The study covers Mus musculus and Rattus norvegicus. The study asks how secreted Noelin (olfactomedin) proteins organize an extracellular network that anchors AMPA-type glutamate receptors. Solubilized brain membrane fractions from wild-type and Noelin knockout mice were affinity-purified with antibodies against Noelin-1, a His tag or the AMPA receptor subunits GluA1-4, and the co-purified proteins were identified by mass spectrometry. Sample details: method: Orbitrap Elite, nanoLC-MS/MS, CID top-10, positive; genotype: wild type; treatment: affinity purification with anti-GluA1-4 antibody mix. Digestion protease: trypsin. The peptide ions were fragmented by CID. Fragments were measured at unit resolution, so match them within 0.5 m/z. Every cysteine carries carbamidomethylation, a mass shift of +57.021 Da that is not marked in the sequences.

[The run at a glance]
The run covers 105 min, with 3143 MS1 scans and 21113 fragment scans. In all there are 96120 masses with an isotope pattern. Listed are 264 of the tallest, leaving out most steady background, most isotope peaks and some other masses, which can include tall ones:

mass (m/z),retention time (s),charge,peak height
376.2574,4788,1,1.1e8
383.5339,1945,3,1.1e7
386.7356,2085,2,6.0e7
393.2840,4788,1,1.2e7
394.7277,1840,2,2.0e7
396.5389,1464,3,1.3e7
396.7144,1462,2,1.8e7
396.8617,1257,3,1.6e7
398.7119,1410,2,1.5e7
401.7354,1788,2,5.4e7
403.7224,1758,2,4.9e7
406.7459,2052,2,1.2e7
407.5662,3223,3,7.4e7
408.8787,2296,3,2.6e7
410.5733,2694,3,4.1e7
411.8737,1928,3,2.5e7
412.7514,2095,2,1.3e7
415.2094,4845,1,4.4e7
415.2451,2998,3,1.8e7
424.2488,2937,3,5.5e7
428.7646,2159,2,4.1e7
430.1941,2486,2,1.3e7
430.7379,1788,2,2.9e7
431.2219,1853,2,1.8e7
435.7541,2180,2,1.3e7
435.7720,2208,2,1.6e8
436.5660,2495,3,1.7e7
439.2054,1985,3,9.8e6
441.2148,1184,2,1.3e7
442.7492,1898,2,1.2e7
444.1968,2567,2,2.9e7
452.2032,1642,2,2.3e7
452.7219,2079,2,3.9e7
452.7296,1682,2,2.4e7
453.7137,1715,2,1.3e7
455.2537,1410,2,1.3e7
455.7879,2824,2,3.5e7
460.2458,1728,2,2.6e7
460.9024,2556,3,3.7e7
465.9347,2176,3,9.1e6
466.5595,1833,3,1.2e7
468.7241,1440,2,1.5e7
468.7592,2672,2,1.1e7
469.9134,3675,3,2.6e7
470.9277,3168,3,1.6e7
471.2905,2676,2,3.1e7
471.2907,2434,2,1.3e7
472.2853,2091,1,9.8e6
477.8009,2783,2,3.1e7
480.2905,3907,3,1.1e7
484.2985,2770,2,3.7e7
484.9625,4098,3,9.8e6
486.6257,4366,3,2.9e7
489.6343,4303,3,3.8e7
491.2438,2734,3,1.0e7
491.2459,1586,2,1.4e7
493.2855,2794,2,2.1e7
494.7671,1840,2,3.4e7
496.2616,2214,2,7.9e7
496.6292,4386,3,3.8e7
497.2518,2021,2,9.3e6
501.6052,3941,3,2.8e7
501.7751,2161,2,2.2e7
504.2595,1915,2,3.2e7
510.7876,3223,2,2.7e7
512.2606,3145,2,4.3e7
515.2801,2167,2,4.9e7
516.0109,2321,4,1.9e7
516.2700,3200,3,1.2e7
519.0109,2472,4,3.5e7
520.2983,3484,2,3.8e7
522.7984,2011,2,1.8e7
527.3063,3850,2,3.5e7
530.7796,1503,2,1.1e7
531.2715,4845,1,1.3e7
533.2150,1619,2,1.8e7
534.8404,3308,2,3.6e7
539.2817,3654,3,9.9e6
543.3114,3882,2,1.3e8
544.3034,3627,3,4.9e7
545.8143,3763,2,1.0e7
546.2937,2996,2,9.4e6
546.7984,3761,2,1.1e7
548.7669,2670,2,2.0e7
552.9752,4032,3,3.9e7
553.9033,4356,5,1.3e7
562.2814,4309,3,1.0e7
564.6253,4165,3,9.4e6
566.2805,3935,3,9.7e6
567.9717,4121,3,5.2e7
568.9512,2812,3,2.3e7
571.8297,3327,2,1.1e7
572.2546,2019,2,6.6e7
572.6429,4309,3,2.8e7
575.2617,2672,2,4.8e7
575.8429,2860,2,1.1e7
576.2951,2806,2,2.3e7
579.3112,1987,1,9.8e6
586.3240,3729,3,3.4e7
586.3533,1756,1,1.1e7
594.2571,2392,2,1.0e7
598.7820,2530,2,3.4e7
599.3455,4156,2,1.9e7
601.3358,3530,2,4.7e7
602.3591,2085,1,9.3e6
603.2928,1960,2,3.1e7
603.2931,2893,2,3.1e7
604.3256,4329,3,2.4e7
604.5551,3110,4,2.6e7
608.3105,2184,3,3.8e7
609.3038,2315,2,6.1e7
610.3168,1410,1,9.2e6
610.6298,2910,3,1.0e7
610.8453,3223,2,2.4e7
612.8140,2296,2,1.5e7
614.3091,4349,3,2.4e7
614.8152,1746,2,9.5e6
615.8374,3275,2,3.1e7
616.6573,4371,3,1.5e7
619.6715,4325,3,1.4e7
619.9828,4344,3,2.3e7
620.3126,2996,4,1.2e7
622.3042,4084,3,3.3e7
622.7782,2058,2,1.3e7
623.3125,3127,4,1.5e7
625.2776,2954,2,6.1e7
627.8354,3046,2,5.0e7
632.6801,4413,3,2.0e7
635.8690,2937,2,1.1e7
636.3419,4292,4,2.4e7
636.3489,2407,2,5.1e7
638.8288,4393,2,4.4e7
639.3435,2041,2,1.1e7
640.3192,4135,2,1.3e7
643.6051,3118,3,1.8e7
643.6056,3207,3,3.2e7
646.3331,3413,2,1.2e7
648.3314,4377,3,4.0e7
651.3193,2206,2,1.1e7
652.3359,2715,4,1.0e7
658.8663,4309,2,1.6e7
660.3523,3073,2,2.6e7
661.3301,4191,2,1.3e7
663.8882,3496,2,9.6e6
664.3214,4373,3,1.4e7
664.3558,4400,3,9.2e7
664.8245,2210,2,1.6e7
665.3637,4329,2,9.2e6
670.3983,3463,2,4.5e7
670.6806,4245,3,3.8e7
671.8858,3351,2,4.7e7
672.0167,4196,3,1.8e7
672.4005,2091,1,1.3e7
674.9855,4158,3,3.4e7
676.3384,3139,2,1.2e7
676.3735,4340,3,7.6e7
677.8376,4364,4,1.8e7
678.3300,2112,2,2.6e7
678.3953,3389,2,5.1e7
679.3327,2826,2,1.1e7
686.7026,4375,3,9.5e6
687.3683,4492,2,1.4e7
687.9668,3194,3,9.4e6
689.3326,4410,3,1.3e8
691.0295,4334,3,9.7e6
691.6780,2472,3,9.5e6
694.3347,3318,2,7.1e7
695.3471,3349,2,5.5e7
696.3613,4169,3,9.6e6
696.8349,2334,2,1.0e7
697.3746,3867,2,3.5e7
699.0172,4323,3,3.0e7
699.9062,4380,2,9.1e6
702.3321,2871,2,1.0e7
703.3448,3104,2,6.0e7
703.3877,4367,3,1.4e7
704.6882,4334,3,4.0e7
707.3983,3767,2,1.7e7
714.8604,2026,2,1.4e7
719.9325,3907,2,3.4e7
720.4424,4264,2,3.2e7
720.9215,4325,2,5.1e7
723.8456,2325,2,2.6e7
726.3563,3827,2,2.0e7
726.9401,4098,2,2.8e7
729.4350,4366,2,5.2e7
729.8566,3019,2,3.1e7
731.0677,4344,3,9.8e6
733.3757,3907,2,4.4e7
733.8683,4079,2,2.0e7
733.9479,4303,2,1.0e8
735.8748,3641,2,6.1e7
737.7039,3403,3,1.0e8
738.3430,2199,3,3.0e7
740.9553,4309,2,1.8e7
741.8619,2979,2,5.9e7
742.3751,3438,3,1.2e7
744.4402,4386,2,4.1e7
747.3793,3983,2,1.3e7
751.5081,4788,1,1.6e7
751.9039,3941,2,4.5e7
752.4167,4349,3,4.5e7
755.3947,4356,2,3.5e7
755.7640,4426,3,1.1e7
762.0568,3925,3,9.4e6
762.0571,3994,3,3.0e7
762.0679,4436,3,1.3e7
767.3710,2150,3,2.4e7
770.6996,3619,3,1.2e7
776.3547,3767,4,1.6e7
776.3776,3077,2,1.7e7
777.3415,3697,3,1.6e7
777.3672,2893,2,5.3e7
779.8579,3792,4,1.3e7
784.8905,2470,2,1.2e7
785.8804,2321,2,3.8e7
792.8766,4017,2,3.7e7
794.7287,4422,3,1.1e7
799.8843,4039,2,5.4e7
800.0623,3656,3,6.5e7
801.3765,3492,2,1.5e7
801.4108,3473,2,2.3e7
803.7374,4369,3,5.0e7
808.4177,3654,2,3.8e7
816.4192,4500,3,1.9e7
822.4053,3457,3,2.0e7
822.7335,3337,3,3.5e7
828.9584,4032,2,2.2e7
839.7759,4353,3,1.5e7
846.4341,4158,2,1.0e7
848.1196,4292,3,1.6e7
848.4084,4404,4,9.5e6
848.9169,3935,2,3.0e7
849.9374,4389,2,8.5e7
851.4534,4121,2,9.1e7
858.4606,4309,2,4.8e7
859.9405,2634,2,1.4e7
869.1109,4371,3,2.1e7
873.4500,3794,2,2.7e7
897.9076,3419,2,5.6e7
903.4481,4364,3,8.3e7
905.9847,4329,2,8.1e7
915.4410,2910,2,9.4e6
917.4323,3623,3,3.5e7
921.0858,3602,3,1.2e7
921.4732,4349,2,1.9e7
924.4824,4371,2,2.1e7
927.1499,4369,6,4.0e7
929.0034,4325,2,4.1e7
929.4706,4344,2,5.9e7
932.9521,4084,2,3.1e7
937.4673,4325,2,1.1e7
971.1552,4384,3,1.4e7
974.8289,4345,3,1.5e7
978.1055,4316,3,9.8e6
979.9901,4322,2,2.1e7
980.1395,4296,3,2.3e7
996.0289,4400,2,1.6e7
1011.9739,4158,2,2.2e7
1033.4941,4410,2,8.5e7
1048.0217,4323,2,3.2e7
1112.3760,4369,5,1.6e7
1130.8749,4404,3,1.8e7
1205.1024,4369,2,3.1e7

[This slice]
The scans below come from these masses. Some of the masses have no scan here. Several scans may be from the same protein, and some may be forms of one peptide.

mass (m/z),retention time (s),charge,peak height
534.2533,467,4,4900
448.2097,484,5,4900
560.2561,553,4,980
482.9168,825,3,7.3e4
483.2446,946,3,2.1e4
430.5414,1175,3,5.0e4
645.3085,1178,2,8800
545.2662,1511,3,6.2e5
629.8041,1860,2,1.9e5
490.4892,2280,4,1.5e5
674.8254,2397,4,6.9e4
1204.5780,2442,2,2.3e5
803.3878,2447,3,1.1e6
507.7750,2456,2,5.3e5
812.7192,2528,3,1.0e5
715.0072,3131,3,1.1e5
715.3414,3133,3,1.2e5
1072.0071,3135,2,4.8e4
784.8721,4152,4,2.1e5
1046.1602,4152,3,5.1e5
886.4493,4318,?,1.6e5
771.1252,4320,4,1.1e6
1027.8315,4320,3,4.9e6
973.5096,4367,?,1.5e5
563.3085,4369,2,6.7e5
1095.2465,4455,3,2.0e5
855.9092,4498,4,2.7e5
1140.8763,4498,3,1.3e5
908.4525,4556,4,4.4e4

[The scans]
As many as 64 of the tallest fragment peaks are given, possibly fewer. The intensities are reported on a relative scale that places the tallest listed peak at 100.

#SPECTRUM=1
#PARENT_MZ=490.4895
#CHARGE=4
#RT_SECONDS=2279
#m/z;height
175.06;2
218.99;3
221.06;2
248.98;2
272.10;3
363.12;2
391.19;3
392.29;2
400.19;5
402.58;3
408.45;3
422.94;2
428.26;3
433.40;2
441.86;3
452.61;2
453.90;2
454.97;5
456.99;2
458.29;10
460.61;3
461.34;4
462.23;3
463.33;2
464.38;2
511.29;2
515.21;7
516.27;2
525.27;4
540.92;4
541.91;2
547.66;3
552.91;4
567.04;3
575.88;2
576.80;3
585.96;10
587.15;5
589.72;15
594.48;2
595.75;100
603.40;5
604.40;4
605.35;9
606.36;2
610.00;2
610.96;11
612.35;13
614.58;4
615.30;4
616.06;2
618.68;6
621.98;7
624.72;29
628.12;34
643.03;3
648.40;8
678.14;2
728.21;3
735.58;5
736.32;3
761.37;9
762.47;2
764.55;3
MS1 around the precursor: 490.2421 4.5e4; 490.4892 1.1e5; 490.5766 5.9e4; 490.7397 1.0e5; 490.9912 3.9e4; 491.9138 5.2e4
Explained peaks: 595.75 y16+++, 624.72 y17+++, 589.72 y10++ or y16-H2O+++, 612.35 b12++, 605.35 y5, 391.19 y3, 175.06 b2, 606.36 y5 isotope
Possible peptides:
  SSGSLGHRPSQEMDVMLK - 0.99
From: Centrosomal protein of 170 kDa (Cep170, Q6A065)

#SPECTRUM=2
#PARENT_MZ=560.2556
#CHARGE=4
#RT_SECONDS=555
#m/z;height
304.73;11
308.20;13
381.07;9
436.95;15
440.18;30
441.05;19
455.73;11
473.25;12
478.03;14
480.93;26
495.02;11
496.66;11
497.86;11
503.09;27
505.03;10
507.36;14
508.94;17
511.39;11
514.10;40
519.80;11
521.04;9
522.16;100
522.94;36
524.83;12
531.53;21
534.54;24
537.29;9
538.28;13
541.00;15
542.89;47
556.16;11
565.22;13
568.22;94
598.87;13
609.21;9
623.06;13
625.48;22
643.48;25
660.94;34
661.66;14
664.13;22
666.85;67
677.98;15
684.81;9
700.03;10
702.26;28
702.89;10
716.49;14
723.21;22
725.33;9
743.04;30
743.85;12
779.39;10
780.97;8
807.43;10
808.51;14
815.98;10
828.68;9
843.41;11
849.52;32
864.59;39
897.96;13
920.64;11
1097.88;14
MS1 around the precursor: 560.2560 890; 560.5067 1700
Explained peaks: 522.16 y10++, 864.59 b16++, 849.52 y16++, 440.18 y4, 743.04 b14++, 723.21 y14++, 541.00 b5, 807.43 b15++, 780.97 y15++
Possible peptides:
  LKGNKHDDGTQ[+0.9840]SDSENAGAHR - 0.45
  LKGN[+0.9840]KHDDGTQSDSENAGAHR - 0.15
  LKGNKHDDGTQSDSEN[+0.9840]AGAHR - 0.05
Localization is not certain.
From: Centrosomal protein of 170 kDa (Cep170, Q6A065), if the peptide is right

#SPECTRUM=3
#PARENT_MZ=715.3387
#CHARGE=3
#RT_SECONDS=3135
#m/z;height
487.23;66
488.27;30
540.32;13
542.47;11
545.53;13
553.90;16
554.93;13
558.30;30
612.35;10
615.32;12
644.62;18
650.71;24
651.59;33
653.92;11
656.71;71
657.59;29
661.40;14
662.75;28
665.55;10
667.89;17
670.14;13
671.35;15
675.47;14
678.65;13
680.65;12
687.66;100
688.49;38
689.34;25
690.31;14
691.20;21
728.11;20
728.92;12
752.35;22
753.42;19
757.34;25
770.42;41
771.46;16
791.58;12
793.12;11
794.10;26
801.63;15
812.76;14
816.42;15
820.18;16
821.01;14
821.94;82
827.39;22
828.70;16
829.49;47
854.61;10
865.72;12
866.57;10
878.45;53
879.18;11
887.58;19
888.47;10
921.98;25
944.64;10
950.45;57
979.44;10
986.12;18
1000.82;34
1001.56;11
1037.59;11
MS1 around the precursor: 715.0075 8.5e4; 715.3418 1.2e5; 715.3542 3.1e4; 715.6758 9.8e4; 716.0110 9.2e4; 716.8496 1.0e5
Explained peaks: 687.66 y13++, 487.23 y4, 829.49 b17++, 770.42 b8, 558.30 y5, 794.10 b16++, 689.34 y6, 752.35 b8-H2O, 771.46 b8 isotope, 671.35 y6-H2O, 690.31 y6 isotope, 540.32 y5-H2O
Possible peptides:
  ASPGTQDLPGIQ[+0.9840]TGMMAPENK - 0.30
  ASPGTQDLPGIQTGMMAPENK with an M+1 precursor - 0.05
The 1 Da shift has two readings: isotope or deamidation.
From: Centrosomal protein of 170 kDa (Cep170, Q6A065), if the peptide is right

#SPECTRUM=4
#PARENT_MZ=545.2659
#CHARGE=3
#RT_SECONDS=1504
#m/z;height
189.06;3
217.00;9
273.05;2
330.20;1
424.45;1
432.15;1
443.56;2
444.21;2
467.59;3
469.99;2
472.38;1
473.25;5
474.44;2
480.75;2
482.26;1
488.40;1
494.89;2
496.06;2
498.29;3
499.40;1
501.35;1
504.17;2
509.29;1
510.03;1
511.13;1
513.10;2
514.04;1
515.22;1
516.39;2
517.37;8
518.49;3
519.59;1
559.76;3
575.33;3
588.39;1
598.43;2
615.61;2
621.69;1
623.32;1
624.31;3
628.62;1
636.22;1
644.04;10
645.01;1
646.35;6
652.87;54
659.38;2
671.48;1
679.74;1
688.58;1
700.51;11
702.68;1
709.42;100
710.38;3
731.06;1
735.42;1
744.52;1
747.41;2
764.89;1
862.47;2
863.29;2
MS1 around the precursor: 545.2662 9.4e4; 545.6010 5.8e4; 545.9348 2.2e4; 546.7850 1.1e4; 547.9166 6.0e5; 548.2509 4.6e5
Explained peaks: 709.42 y12++, 652.87 y11++, 700.51 y12-H2O++, 644.04 y11-H2O++ or b6, 217.00 b2, 517.37 y4, 646.35 y5, 624.31 y10++, 189.06 a2, 518.49 y4 isotope, 498.29 b5-H2O, 747.41 y6, 494.89 b9++, 444.21 b8++
Possible peptides:
  SEIGEKQDTELQEK - 0.99
From: Centrosomal protein of 170 kDa (Cep170, Q6A065)

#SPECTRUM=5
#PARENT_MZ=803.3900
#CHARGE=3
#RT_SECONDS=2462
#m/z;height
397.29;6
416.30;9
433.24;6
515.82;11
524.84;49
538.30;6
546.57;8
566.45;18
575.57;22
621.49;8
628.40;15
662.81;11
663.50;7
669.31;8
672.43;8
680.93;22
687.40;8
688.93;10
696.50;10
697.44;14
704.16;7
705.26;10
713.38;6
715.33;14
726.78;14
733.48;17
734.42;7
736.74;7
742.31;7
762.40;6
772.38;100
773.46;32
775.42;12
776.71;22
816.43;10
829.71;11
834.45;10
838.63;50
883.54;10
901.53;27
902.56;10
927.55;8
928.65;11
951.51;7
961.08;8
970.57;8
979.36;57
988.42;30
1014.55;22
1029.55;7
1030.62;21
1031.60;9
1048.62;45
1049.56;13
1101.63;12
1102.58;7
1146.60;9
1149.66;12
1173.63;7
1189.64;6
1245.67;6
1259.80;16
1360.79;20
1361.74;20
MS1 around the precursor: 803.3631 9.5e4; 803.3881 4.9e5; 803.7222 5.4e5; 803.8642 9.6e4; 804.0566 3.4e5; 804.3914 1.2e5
Explained peaks: 979.36 y20-H2O++, 838.63 y17++, 524.84 y10++, 1048.62 y10, 988.42 y20++, 575.57 y11++, 680.93 b15++, 1030.62 b22++ or y10-H2O, 1360.79 b15, 1361.74 b15 isotope, 733.48 b8, 1259.80 b14, 1049.56 y10 isotope, 775.42 y7-H2O, 1149.66 y11, 829.71 y17-H2O++, 696.50 y6, 1146.60 b13, 416.30 b5-H2O, 621.49 b14-H2O++, 951.51 y9, 734.42 b8 isotope, 397.29 y7++, 1245.67 y12-NH3, 538.30 b12++
Possible peptides:
  SGTSTPTTPGSTAITPGTPPSYSSR - 0.90
From: Microtubule-associated protein 2 (Map2, P20357)

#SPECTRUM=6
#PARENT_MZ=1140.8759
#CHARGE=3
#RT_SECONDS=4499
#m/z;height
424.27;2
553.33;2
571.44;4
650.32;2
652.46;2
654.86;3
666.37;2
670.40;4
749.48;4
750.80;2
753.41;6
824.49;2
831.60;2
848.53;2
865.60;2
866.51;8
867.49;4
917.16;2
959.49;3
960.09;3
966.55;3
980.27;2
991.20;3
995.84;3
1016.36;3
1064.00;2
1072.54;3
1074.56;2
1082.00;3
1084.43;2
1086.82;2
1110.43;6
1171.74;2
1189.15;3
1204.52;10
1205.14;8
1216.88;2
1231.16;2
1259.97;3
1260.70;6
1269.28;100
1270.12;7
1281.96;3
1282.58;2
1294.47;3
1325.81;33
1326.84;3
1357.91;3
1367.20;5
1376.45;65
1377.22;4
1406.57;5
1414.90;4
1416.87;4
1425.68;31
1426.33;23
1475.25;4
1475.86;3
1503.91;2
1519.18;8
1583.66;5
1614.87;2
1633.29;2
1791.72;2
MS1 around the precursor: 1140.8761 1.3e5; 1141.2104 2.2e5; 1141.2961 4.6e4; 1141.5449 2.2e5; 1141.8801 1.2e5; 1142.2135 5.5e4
Explained peaks: 1269.28 y23++, 1376.45 y25++, 1325.81 y24++, 1425.68 y26++, 1204.52 y22++, 1519.18 y28++, 753.41 b8-H2O, 1260.70 y12, 1583.66 y29++, 670.40 b7, 571.44 b6, 1475.25 y27++, 1016.36 y19++, 1189.15 b22++, 959.49 y18++, 553.33 b6-H2O, 652.46 b7-H2O, 1503.91 b14
Possible peptides:
  GVVESVVTIEDDFIT[+27.9949]VVQTTTDEGESGSHSVR - 0.15
  GVVESVVTIEDDFITVVQTTTDEGES[+27.9949]GSHSVR - 0.05
  GVVESVVTIEDDFITVVQTT[+27.9949]TDEGESGSHSVR - 0.05
  GVVESVVTIEDDFITVVQT[+27.9949]TTDEGESGSHSVR - 0.05
Localization is not certain.
From: Microtubule-associated protein 2 (Map2, P20357), if the peptide is right

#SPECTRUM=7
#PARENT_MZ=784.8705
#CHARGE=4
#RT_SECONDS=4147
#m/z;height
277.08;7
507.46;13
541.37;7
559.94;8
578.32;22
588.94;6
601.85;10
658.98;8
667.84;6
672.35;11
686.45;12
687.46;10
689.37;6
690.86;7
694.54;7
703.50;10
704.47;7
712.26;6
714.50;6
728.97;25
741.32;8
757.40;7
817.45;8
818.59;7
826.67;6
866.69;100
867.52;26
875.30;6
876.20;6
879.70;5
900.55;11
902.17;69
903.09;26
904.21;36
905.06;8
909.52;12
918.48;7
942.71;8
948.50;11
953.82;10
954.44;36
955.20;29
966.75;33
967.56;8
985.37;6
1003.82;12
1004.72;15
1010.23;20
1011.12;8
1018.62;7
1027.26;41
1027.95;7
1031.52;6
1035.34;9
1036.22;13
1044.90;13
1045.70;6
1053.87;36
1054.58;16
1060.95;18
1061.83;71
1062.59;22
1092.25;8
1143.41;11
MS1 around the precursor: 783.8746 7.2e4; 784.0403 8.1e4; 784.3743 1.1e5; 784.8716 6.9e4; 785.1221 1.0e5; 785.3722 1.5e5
Explained peaks: 866.69 y16++, 902.17 y17++, 954.44 y27+++, 1053.87 y20++, 966.75 y18++, 578.32 y16+++, 1010.23 y19++, 686.45 b6-H2O, 900.55 b8-H2O, 703.50 b13++, 601.85 y17+++, 817.45 b7, 277.08 b2, 918.48 b8, 541.37 y5, 1031.52 b9, 689.37 y13++
Possible peptides:
  FEVAQELTLSSEAPQEADSFMGVESGHIK - 0.90
From: Microtubule-associated protein 2 (Map2, P20357)

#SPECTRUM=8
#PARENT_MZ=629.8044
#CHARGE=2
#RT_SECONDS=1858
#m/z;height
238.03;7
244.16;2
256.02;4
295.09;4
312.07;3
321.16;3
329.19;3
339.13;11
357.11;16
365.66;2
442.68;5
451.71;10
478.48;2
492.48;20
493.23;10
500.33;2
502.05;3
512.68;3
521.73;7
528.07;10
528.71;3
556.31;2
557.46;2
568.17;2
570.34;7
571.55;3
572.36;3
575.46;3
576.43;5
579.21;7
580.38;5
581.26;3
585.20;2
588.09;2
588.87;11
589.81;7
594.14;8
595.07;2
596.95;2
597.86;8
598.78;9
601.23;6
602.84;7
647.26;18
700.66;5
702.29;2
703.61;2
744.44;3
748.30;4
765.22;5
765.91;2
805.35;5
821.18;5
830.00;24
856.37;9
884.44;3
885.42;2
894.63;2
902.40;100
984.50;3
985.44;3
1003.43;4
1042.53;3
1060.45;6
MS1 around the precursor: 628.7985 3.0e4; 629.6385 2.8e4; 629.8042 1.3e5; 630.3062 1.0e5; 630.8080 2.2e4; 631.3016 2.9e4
Explained peaks: 902.40 y8, 647.26 y5, 357.11 b4, 339.13 b4-H2O, 493.23 b6-H2O, 451.71 y8++, 594.14 b7-H2O, 238.03 b3-H2O, 579.21 y11++, 1060.45 y10, 805.35 y7, 748.30 y6, 256.02 b3, 1003.43 y9, 884.44 y8-H2O, 329.19 a4, 1042.53 y10-H2O, 595.07 b7-H2O isotope
Possible peptides:
  TPGTPGTPS[+27.9949]YPR - 0.80
From: Microtubule-associated protein 2 (Map2, P20357), if the peptide is right

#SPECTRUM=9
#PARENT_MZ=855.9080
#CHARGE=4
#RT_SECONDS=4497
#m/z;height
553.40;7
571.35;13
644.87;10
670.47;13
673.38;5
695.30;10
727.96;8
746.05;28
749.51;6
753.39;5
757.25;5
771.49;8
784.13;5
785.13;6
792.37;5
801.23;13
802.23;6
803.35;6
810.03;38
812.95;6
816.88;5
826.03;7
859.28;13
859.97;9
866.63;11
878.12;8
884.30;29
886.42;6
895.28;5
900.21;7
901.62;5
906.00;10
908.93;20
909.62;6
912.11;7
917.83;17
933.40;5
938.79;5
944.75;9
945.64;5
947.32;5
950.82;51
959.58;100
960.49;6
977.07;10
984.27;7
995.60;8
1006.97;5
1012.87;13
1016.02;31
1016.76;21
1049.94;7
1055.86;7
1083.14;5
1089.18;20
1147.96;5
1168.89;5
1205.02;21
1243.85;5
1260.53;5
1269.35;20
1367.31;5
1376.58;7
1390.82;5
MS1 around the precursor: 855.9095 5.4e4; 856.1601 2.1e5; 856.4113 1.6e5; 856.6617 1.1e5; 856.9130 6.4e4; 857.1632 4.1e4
Explained peaks: 959.58 y18++, 950.82 y26+++, 810.03 y15++, 1016.02 y19++, 884.30 y24+++ or b9, 746.05 y14++, 1205.02 y22++, 1016.76 b19++, 1089.18 y30+++, 908.93 y17++, 1269.35 y23++, 917.83 y25+++, 670.47 b7, 859.28 y16++, 571.35 b6, 1012.87 y28+++, 866.63 b9-H2O, 644.87 y12++, 695.30 y13++, 995.60 b10-H2O, 771.49 b8, 553.40 b6-H2O, 886.42 y8, 757.25 y7, 753.39 b8-H2O, 1390.82 b13
Possible peptides:
  GVVESVVTIEDDFITVVQTTTDEGES[+27.9949]GSHSVR - 0.40
  GVVESVVTIEDDFITVVQTTTDEGESGS[+27.9949]HSVR - 0.20
  GVVESVVTIEDDFITVVQTTTDEGESGSHS[+27.9949]VR - 0.20
Localization is not certain.
From: Microtubule-associated protein 2 (Map2, P20357), if the peptide is right

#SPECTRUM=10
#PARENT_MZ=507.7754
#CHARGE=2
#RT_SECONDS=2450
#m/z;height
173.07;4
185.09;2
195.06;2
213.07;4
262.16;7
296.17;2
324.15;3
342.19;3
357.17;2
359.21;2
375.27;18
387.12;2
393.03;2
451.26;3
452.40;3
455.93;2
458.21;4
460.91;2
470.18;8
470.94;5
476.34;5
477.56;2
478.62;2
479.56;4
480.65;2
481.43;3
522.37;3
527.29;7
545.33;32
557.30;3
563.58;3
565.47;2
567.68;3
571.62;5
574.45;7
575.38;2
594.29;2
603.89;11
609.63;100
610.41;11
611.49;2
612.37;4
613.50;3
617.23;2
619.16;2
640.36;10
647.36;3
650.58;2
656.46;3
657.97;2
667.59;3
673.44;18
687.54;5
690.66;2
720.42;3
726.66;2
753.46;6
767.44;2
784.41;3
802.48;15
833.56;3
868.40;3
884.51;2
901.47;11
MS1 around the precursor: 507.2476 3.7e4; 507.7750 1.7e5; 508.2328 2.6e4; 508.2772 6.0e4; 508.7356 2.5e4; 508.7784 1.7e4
Explained peaks: 545.33 y5, 375.27 y3, 640.36 b7, 470.18 b5, 527.29 b6, 262.16 y2, 753.46 b8, 612.37 a7, 868.40 b9
Possible peptides:
  [+27.9949]-EAVAAGLLDK - 0.90
From: Microtubule-actin cross-linking factor 1, isoforms 1/2/3/4 (Macf1, Q9QXZ0)

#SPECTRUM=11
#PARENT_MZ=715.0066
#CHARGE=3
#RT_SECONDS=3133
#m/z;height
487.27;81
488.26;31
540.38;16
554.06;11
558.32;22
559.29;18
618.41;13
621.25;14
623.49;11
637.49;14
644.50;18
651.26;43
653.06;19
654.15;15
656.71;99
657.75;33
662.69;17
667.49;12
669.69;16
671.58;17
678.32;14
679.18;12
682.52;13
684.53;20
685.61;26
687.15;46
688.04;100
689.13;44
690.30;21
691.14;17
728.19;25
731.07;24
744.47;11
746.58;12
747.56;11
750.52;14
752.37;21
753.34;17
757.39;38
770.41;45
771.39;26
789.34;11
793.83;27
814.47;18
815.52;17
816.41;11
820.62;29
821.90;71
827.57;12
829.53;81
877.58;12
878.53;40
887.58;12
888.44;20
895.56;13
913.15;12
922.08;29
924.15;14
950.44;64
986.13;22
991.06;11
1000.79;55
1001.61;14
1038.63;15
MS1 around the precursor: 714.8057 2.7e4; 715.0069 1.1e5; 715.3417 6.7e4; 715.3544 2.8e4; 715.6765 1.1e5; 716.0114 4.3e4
Explained peaks: 487.27 y4, 687.15 y13++, 770.41 b8, 488.26 y4 isotope, 771.39 b8 isotope, 558.32 y5, 752.37 b8-H2O, 877.58 b18++ or y8, 554.06 y10++
Possible peptides:
  ASPGTQDLPGIQTGMMAPENK - 0.90
From: Centrosomal protein of 170 kDa (Cep170, Q6A065)

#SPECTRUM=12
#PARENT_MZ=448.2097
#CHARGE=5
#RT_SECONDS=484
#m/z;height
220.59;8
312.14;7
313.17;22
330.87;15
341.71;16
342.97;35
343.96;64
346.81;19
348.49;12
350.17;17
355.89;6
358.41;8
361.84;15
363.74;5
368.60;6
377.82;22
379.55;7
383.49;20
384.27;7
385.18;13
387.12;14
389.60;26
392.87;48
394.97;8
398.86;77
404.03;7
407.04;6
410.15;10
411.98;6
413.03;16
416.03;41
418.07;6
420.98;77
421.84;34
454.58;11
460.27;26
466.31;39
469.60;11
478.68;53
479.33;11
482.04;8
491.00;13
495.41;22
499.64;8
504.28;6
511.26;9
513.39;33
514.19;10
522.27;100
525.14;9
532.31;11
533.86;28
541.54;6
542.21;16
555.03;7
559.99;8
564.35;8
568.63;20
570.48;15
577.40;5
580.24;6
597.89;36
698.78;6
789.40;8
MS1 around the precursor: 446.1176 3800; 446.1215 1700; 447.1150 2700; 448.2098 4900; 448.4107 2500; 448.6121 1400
Explained peaks: 522.27 y10++, 478.68 y9++, 466.31 b13+++, 597.89 b11++, 533.86 b10++, 495.41 b14+++, 377.82 y7++, 313.17 y6++, 511.26 y5, 220.59 y4++, 312.14 y2, 698.78 b13++, 541.54 b5
Possible peptides:
  LKGNKHDDGTQSDSENAGAHR - 0.99
From: Centrosomal protein of 170 kDa (Cep170, Q6A065)

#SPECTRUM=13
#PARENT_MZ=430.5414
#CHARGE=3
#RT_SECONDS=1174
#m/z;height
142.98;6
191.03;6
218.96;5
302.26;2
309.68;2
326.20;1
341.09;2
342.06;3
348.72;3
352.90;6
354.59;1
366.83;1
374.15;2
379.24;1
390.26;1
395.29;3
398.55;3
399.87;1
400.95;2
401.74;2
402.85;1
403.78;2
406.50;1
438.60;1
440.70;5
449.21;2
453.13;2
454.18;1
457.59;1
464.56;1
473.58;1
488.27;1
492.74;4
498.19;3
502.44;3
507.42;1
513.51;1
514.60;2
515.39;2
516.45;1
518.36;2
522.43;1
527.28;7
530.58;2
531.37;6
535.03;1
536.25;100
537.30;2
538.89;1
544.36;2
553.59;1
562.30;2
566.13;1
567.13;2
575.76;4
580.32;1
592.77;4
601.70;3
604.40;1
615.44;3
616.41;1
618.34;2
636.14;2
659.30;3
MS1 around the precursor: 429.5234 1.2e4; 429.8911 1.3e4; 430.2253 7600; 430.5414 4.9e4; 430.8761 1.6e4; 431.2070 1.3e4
Explained peaks: 536.25 y11++, 191.03 a2, 218.96 b2, 492.74 y10++, 659.30 y7, 601.70 y12++
Possible peptides:
  SMSSTHGSPSALK - 0.99
From: a variant or close relative of Centrosomal protein of 170 kDa (Cep170, Q6A065)

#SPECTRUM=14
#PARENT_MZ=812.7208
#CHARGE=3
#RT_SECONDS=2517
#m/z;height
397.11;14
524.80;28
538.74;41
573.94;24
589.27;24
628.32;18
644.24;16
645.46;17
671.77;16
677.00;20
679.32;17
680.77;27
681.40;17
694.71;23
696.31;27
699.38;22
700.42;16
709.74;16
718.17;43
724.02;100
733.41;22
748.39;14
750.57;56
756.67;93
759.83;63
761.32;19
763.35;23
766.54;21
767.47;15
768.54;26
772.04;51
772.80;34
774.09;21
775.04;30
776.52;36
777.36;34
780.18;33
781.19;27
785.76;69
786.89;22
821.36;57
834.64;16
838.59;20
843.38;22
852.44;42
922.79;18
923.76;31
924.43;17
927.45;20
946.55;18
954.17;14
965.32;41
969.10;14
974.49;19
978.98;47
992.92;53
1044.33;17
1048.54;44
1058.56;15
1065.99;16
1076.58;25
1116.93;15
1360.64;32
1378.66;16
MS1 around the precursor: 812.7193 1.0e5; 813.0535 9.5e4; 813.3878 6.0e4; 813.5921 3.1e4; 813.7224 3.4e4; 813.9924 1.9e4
Explained peaks: 724.02 y6, 821.36 y7, 852.44 y17++, 538.74 b12++ or y10++, 1360.64 b15, 775.04 y15++, 680.77 b15++, 1076.58 y10, 573.94 b13++, 589.27 y11++, 843.38 y17-H2O++, 974.49 b11, 681.40 y13++, 1044.33 b22++, 671.77 b15-H2O++
Possible peptides:
  SGTSTPTTPGSTAITPGTPPS[+27.9949]YSSR - 0.10
  SGTSTPTTPGSTAITPGT[+27.9949]PPSYSSR - 0.10
  SGTSTPTTPGSTAITPGTPPSYS[+27.9949]SR - 0.05
  SGTSTPTTPGSTAITPGTPPSYSS[+27.9949]R - 0.05
Localization is not certain.
From: Microtubule-associated protein 2 (Map2, P20357), if the peptide is right

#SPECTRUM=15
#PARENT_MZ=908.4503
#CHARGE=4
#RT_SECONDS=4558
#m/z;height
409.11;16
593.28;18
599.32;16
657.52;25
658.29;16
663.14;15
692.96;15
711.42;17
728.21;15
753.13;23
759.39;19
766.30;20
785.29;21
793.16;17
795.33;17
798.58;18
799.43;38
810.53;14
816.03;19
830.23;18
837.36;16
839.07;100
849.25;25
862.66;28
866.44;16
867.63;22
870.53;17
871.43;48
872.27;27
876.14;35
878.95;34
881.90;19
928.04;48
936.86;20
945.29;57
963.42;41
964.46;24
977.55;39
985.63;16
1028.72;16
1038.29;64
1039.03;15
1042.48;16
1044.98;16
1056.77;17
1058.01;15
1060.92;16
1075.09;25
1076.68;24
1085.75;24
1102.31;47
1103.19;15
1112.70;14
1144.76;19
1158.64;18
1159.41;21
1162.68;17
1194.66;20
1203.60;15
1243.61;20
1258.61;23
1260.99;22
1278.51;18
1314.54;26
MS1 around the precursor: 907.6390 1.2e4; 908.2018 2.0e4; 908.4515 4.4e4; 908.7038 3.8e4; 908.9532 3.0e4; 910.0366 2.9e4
Explained peaks: 839.07 y15++, 1038.29 y18++, 945.29 y17++, 871.43 b17++, 928.04 b18++, 1102.31 y19++, 963.42 y8, 977.55 b19++, 799.43 b9, 1314.54 b14, 849.25 y7, 964.46 y8 isotope, 1076.68 y9, 1258.61 y22++, 1243.61 b13, 593.28 y5, 1158.64 y20++ or y10-NH3, 1056.77 b21++, 409.11 y3, 728.21 b8, 810.53 y14++
Possible peptides:
  ALNDAATAAEEGEALQWIVGTEVDVINQQLADFK with an M+1 precursor - 0.90
From: Microtubule-actin cross-linking factor 1, isoforms 1/2/3/4 (Macf1, Q9QXZ0)

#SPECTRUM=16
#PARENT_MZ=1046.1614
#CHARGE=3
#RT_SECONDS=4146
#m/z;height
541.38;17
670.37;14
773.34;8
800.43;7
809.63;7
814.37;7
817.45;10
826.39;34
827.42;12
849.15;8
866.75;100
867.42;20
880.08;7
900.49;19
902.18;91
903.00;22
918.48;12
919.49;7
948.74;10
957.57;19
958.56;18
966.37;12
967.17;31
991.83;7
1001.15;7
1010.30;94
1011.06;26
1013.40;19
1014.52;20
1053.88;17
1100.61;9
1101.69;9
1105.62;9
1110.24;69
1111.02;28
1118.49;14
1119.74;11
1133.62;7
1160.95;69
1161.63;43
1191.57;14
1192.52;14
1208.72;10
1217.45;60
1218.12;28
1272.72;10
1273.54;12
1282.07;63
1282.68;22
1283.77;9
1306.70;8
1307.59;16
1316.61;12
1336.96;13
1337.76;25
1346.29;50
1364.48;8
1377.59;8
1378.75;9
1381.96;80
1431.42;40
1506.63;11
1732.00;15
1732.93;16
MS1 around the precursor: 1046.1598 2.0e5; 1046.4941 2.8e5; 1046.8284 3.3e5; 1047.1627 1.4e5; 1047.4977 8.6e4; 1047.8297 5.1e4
Same neutral mass as scan 7, in a different charge state and at about the same time. The peaks in common include scan 7's b7, b8, y5, y16++, y17++, y18++, y19++ and y20++.
Explained peaks: 866.75 y16++, 1010.30 y19++, 902.18 y17++, 1110.24 y21++, 1160.95 y22++, 1282.07 y24++, 1217.45 y23++, 826.39 y8, 1014.52 b9-NH3, 900.49 b8-H2O, 1013.40 b9-H2O, 957.57 y9, 1053.88 y20++, 541.38 y5, 1191.57 y11, 670.37 y6, 1118.49 b10, 1316.61 b12-H2O, 918.48 b8, 827.42 y8 isotope, 966.37 y18++, 1506.63 y14, 1272.72 y24-H2O++, 817.45 b7, 1100.61 b10-H2O, 1306.70 y12, 1377.59 y13, 919.49 b8 isotope, 800.43 b7-NH3, 1001.15 y19-H2O++
Possible peptides:
  FEVAQELTLSSEAPQEADSFMGVESGHIK - 0.99
From: Microtubule-associated protein 2 (Map2, P20357)

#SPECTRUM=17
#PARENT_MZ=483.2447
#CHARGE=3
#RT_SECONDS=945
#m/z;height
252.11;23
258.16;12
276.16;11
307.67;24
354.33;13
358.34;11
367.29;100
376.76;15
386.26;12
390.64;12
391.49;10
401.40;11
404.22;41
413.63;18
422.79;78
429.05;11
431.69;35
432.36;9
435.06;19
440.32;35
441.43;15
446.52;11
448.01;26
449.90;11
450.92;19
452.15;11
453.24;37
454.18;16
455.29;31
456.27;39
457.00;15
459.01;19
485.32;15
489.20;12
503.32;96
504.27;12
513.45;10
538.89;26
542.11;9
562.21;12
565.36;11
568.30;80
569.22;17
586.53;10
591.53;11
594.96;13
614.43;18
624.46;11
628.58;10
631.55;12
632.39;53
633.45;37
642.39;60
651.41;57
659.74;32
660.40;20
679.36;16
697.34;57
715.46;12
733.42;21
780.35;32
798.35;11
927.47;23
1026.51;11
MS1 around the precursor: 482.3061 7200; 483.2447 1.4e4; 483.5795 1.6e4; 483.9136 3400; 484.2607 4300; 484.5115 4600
Explained peaks: 367.29 y6++, 503.32 y4, 642.39 b12-H2O++, 651.41 b12++, 632.39 y5, 404.22 y3, 453.24 b5-H2O, 440.32 y12+++, 431.69 y7++, 659.74 y12++, 538.89 y9++, 733.42 y6, 614.43 y5-H2O, 485.32 y4-H2O, 489.20 y8++, 504.27 y4 isotope, 631.55 y11++, 258.16 y2-H2O, 276.16 y2, 358.34 b7++ or y6-H2O++
Possible peptides:
  EGGKVN[+0.9840]ETEVKEK - 0.98
From: Microtubule-associated protein 2 (Map2, P20357)

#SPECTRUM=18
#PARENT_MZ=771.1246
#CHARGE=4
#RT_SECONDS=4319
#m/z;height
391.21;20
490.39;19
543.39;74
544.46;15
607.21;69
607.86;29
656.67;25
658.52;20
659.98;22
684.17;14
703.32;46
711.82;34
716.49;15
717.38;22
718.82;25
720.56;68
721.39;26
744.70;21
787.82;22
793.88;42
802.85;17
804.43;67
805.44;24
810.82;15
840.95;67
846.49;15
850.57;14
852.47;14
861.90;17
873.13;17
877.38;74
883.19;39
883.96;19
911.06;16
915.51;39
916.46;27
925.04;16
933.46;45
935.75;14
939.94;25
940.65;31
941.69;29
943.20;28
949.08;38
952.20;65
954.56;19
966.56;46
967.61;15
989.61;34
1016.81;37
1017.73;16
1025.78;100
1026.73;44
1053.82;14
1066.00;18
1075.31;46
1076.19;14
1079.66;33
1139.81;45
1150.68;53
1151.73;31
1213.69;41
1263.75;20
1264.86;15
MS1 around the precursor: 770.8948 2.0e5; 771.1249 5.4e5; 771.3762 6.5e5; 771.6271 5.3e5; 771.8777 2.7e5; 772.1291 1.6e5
Explained peaks: 1025.78 b18++, 543.39 y5, 804.43 y7, 840.95 y14++, 952.20 b17++, 703.32 y6, 1075.31 b19++, 1139.81 b20++, 933.46 y8, 949.08 y16++, 943.20 b17-H2O++, 805.44 y7 isotope, 658.52 b6, 544.46 y5 isotope
Possible peptides:
  SDTLQISDLLVSESREEFVETCPGELK - 0.90
From: Microtubule-associated protein 2 (Map2, P20357)

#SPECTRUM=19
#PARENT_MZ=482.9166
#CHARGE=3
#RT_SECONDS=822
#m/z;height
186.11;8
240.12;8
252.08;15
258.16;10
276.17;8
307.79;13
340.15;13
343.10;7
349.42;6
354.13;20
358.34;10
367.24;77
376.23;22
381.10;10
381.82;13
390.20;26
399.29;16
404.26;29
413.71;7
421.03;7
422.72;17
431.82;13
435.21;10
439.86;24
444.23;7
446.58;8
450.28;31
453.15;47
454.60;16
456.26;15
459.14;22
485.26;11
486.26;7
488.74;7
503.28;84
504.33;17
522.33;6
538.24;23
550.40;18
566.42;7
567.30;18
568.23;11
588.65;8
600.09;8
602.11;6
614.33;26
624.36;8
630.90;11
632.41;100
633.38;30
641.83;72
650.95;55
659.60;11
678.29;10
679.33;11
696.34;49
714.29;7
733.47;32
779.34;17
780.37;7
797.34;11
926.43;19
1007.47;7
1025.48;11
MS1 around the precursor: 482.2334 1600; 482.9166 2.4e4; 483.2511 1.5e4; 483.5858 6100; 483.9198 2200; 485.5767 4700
Against scan 17, the neutral mass is about 0.98 Da lighter. Recurring here: scan 17's y3, y4, y5, y6, y6++, y7++, y8++ and y12++.
Explained peaks: 632.41 y5, 503.28 y4, 367.24 y6++, 641.83 b12-H2O++, 650.95 b12++, 696.34 b7-H2O, 453.15 b5-H2O, 733.47 y6, 633.38 y5 isotope, 404.26 y3, 614.33 y5-H2O, 538.24 y9++, 354.13 b4-H2O, 926.43 b9-H2O, 567.30 b6-H2O, 504.33 y4 isotope, 399.29 b8-H2O++, 431.82 y7++, 630.90 y11++, 485.26 y4-H2O, 1025.48 b10-H2O, 659.60 y12++, 258.16 y2-H2O, 276.17 y2, 488.74 y8++, 714.29 b7, 421.03 y11+++, 522.33 b10++
Possible peptides:
  EGGKVNETEVKEK - 0.99
From: Microtubule-associated protein 2 (Map2, P20357)

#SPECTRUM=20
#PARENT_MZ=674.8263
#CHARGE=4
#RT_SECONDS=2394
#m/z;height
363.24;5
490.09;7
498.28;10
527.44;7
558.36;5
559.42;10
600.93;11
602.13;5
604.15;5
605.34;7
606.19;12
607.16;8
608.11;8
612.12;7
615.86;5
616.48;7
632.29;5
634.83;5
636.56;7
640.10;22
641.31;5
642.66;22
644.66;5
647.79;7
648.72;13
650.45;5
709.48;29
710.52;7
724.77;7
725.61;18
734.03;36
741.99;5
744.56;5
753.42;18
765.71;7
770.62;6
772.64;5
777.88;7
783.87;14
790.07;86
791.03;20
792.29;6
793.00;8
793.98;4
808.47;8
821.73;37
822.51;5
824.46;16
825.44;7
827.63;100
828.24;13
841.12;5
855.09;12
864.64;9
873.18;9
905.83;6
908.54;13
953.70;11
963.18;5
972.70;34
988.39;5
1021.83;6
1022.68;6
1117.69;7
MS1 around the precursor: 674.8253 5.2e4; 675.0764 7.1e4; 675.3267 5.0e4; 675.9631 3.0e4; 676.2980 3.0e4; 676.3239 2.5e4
Explained peaks: 827.63 y21+++, 790.07 y20+++ or y13++, 734.03 y12++, 972.70 b17++, 753.42 y6, 908.54 b16++, 648.72 b17+++, 855.09 y14++, 606.19 b16+++, 559.42 b10++, 498.28 b5-H2O, 873.18 b15++, 808.47 b14++, 1117.69 b10, 363.24 y3, 615.86 b11++, 988.39 b9, 963.18 y16++
Possible peptides:
  SEIGEKQDTELQEKEAQVYQSEK - 0.99
From: Centrosomal protein of 170 kDa (Cep170, Q6A065)

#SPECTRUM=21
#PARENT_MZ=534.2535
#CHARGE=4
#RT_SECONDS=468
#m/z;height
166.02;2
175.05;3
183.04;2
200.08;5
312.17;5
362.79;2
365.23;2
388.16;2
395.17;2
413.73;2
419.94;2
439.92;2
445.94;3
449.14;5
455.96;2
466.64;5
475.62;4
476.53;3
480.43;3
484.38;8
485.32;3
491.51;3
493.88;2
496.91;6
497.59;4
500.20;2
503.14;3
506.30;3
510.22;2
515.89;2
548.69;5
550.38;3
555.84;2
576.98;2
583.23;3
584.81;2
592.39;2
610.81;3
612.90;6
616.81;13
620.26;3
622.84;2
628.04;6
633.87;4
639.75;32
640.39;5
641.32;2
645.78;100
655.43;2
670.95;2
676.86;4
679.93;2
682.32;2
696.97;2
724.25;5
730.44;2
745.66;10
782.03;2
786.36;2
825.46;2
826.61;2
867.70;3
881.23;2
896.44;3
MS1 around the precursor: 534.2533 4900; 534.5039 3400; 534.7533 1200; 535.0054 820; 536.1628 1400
Explained peaks: 645.78 y17+++, 639.75 y17-H2O+++, 616.81 y16+++, 745.66 y13++, 484.38 y9++, 612.90 y11++, 724.25 y6, 449.14 y3, 200.08 b2, 312.17 y2, 676.86 y12++, 550.38 y4, 896.44 y8, 175.05 y1, 655.43 b12++, 388.16 b4
Possible peptides:
  AQSTEKHQEQAATSSTHHR - 0.99
From: Centrosomal protein of 170 kDa (Cep170, Q6A065)

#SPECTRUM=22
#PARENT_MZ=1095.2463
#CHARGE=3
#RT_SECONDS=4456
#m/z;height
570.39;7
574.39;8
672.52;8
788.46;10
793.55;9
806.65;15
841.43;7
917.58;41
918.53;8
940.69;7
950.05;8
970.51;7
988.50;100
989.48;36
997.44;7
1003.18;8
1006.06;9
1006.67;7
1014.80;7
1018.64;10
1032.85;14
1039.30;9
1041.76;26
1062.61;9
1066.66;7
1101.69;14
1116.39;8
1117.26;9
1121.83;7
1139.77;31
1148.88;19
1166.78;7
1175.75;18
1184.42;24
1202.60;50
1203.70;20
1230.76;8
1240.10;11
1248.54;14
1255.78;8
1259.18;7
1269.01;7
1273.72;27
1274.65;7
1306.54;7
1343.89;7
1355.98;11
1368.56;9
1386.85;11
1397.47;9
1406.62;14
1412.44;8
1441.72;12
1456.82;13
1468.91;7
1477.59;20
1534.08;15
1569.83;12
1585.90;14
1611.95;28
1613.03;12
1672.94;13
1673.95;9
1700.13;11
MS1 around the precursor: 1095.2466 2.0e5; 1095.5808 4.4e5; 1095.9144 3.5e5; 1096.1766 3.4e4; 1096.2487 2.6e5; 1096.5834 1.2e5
Explained peaks: 988.50 y10, 1202.60 y12, 917.58 y9, 989.48 y10 isotope, 1139.77 b22-H2O++, 1611.95 y16, 1273.72 y13, 1041.76 b20++, 1184.42 b23++, 1203.70 y12 isotope, 1477.59 b29++, 1148.88 b22++, 806.65 y16++, 1534.08 b30++, 1406.62 b27++, 1585.90 b15, 1101.69 y11, 1456.82 b14, 1672.94 b16, 1441.72 b28++, 1613.03 y16 isotope, 1355.98 b26++, 1386.85 y14, 788.46 y8, 1018.64 y20-H2O++, 1006.06 b19++, 1397.47 b27-H2O++, 793.55 b15++, 1673.95 b16 isotope, 918.53 y9 isotope, 672.52 b13++, 1230.76 b12, 1255.78 y13-H2O, 574.39 y6, 970.51 y10-H2O, 940.69 b18-H2O++, 1306.54 b25++, 1343.89 b13, 570.39 b5, 1274.65 y13 isotope
Possible peptides:
  RLSNVSSS[+27.9949]GSINLLESPQLATLAEDVTAALAK - 0.20
  RLSNVS[+27.9949]SSGSINLLESPQLATLAEDVTAALAK - 0.20
  RLSNVSS[+27.9949]SGSINLLESPQLATLAEDVTAALAK - 0.20
  RLSNVSSSGS[+27.9949]INLLESPQLATLAEDVTAALAK - 0.15
Localization is not certain.
From: Microtubule-associated protein 2 (Map2, P20357), if the peptide is right

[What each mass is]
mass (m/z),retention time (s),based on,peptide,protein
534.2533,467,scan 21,AQSTEKHQEQAATSSTHHR,Cep170
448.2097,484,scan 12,LKGNKHDDGTQSDSENAGAHR,Cep170
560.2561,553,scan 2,LKGNKHDDGTQ[+0.9840]SDSENAGAHR (only a guess),"Cep170, if the peptide is right"
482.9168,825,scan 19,EGGKVNETEVKEK,Map2
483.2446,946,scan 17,EGGKVN[+0.9840]ETEVKEK,Map2
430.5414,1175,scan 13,SMSSTHGSPSALK,a variant or close relative of Cep170
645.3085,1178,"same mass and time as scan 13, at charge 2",SMSSTHGSPSALK,a variant or close relative of Cep170
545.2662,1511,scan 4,SEIGEKQDTELQEK,Cep170
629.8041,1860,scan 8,TPGTPGTPS[+27.9949]YPR (uncertain),"Map2, if the peptide is right"
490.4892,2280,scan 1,SSGSLGHRPSQEMDVMLK,Cep170
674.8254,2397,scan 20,SEIGEKQDTELQEKEAQVYQSEK,Cep170
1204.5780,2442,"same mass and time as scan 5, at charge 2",SGTSTPTTPGSTAITPGTPPSYSSR,Map2
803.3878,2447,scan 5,SGTSTPTTPGSTAITPGTPPSYSSR,Map2
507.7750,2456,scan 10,[+27.9949]-EAVAAGLLDK,Macf1
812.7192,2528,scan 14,SGTSTPTTPGSTAITPGTPPS[+27.9949]YSSR (only a guess),"Map2, if the peptide is right"
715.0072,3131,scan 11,ASPGTQDLPGIQTGMMAPENK,Cep170
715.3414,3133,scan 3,ASPGTQDLPGIQ[+0.9840]TGMMAPENK (only a guess),"Cep170, if the peptide is right"
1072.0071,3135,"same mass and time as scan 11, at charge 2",ASPGTQDLPGIQTGMMAPENK,Cep170
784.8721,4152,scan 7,FEVAQELTLSSEAPQEADSFMGVESGHIK,Map2
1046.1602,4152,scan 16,FEVAQELTLSSEAPQEADSFMGVESGHIK,Map2
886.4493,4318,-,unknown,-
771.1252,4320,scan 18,SDTLQISDLLVSESREEFVETCPGELK,Map2
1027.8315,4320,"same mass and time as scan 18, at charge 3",SDTLQISDLLVSESREEFVETCPGELK,Map2
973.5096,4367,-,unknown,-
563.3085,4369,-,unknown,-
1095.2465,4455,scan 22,RLSNVSSS[+27.9949]GSINLLESPQLATLAEDVTAALAK (only a guess),"Map2, if the peptide is right"
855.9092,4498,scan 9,GVVESVVTIEDDFITVVQTTTDEGES[+27.9949]GSHSVR (only a guess),"Map2, if the peptide is right"
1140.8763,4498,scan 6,GVVESVVTIEDDFIT[+27.9949]VVQTTTDEGESGSHSVR (only a guess),"Map2, if the peptide is right"
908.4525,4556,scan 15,ALNDAATAAEEGEALQWIVGTEVDVINQQLADFK with an M+1 precursor,Macf1

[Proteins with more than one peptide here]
- Scans 1, 4, 11, 12, 13, 20 and 21: 7 peptides of Centrosomal protein of 170 kDa (Cep170, Q6A065) or of its close relatives. Scans 2 and 3 may belong here too.
- Scans 5, 7, 16, 17, 18 and 19: 4 peptides of Microtubule-associated protein 2 (Map2, P20357). These scans cover residues 1078-1119, 1258-1284 and 1592-1616 of its 1828 residues. Scans 6, 8, 9, 14 and 22 may belong here too.
- Scans 10 and 15: 2 peptides of Microtubule-actin cross-linking factor 1, isoforms 1/2/3/4 (Macf1, Q9QXZ0). These scans cover residues 2376-2385 and 5203-5236 of its 7354 residues.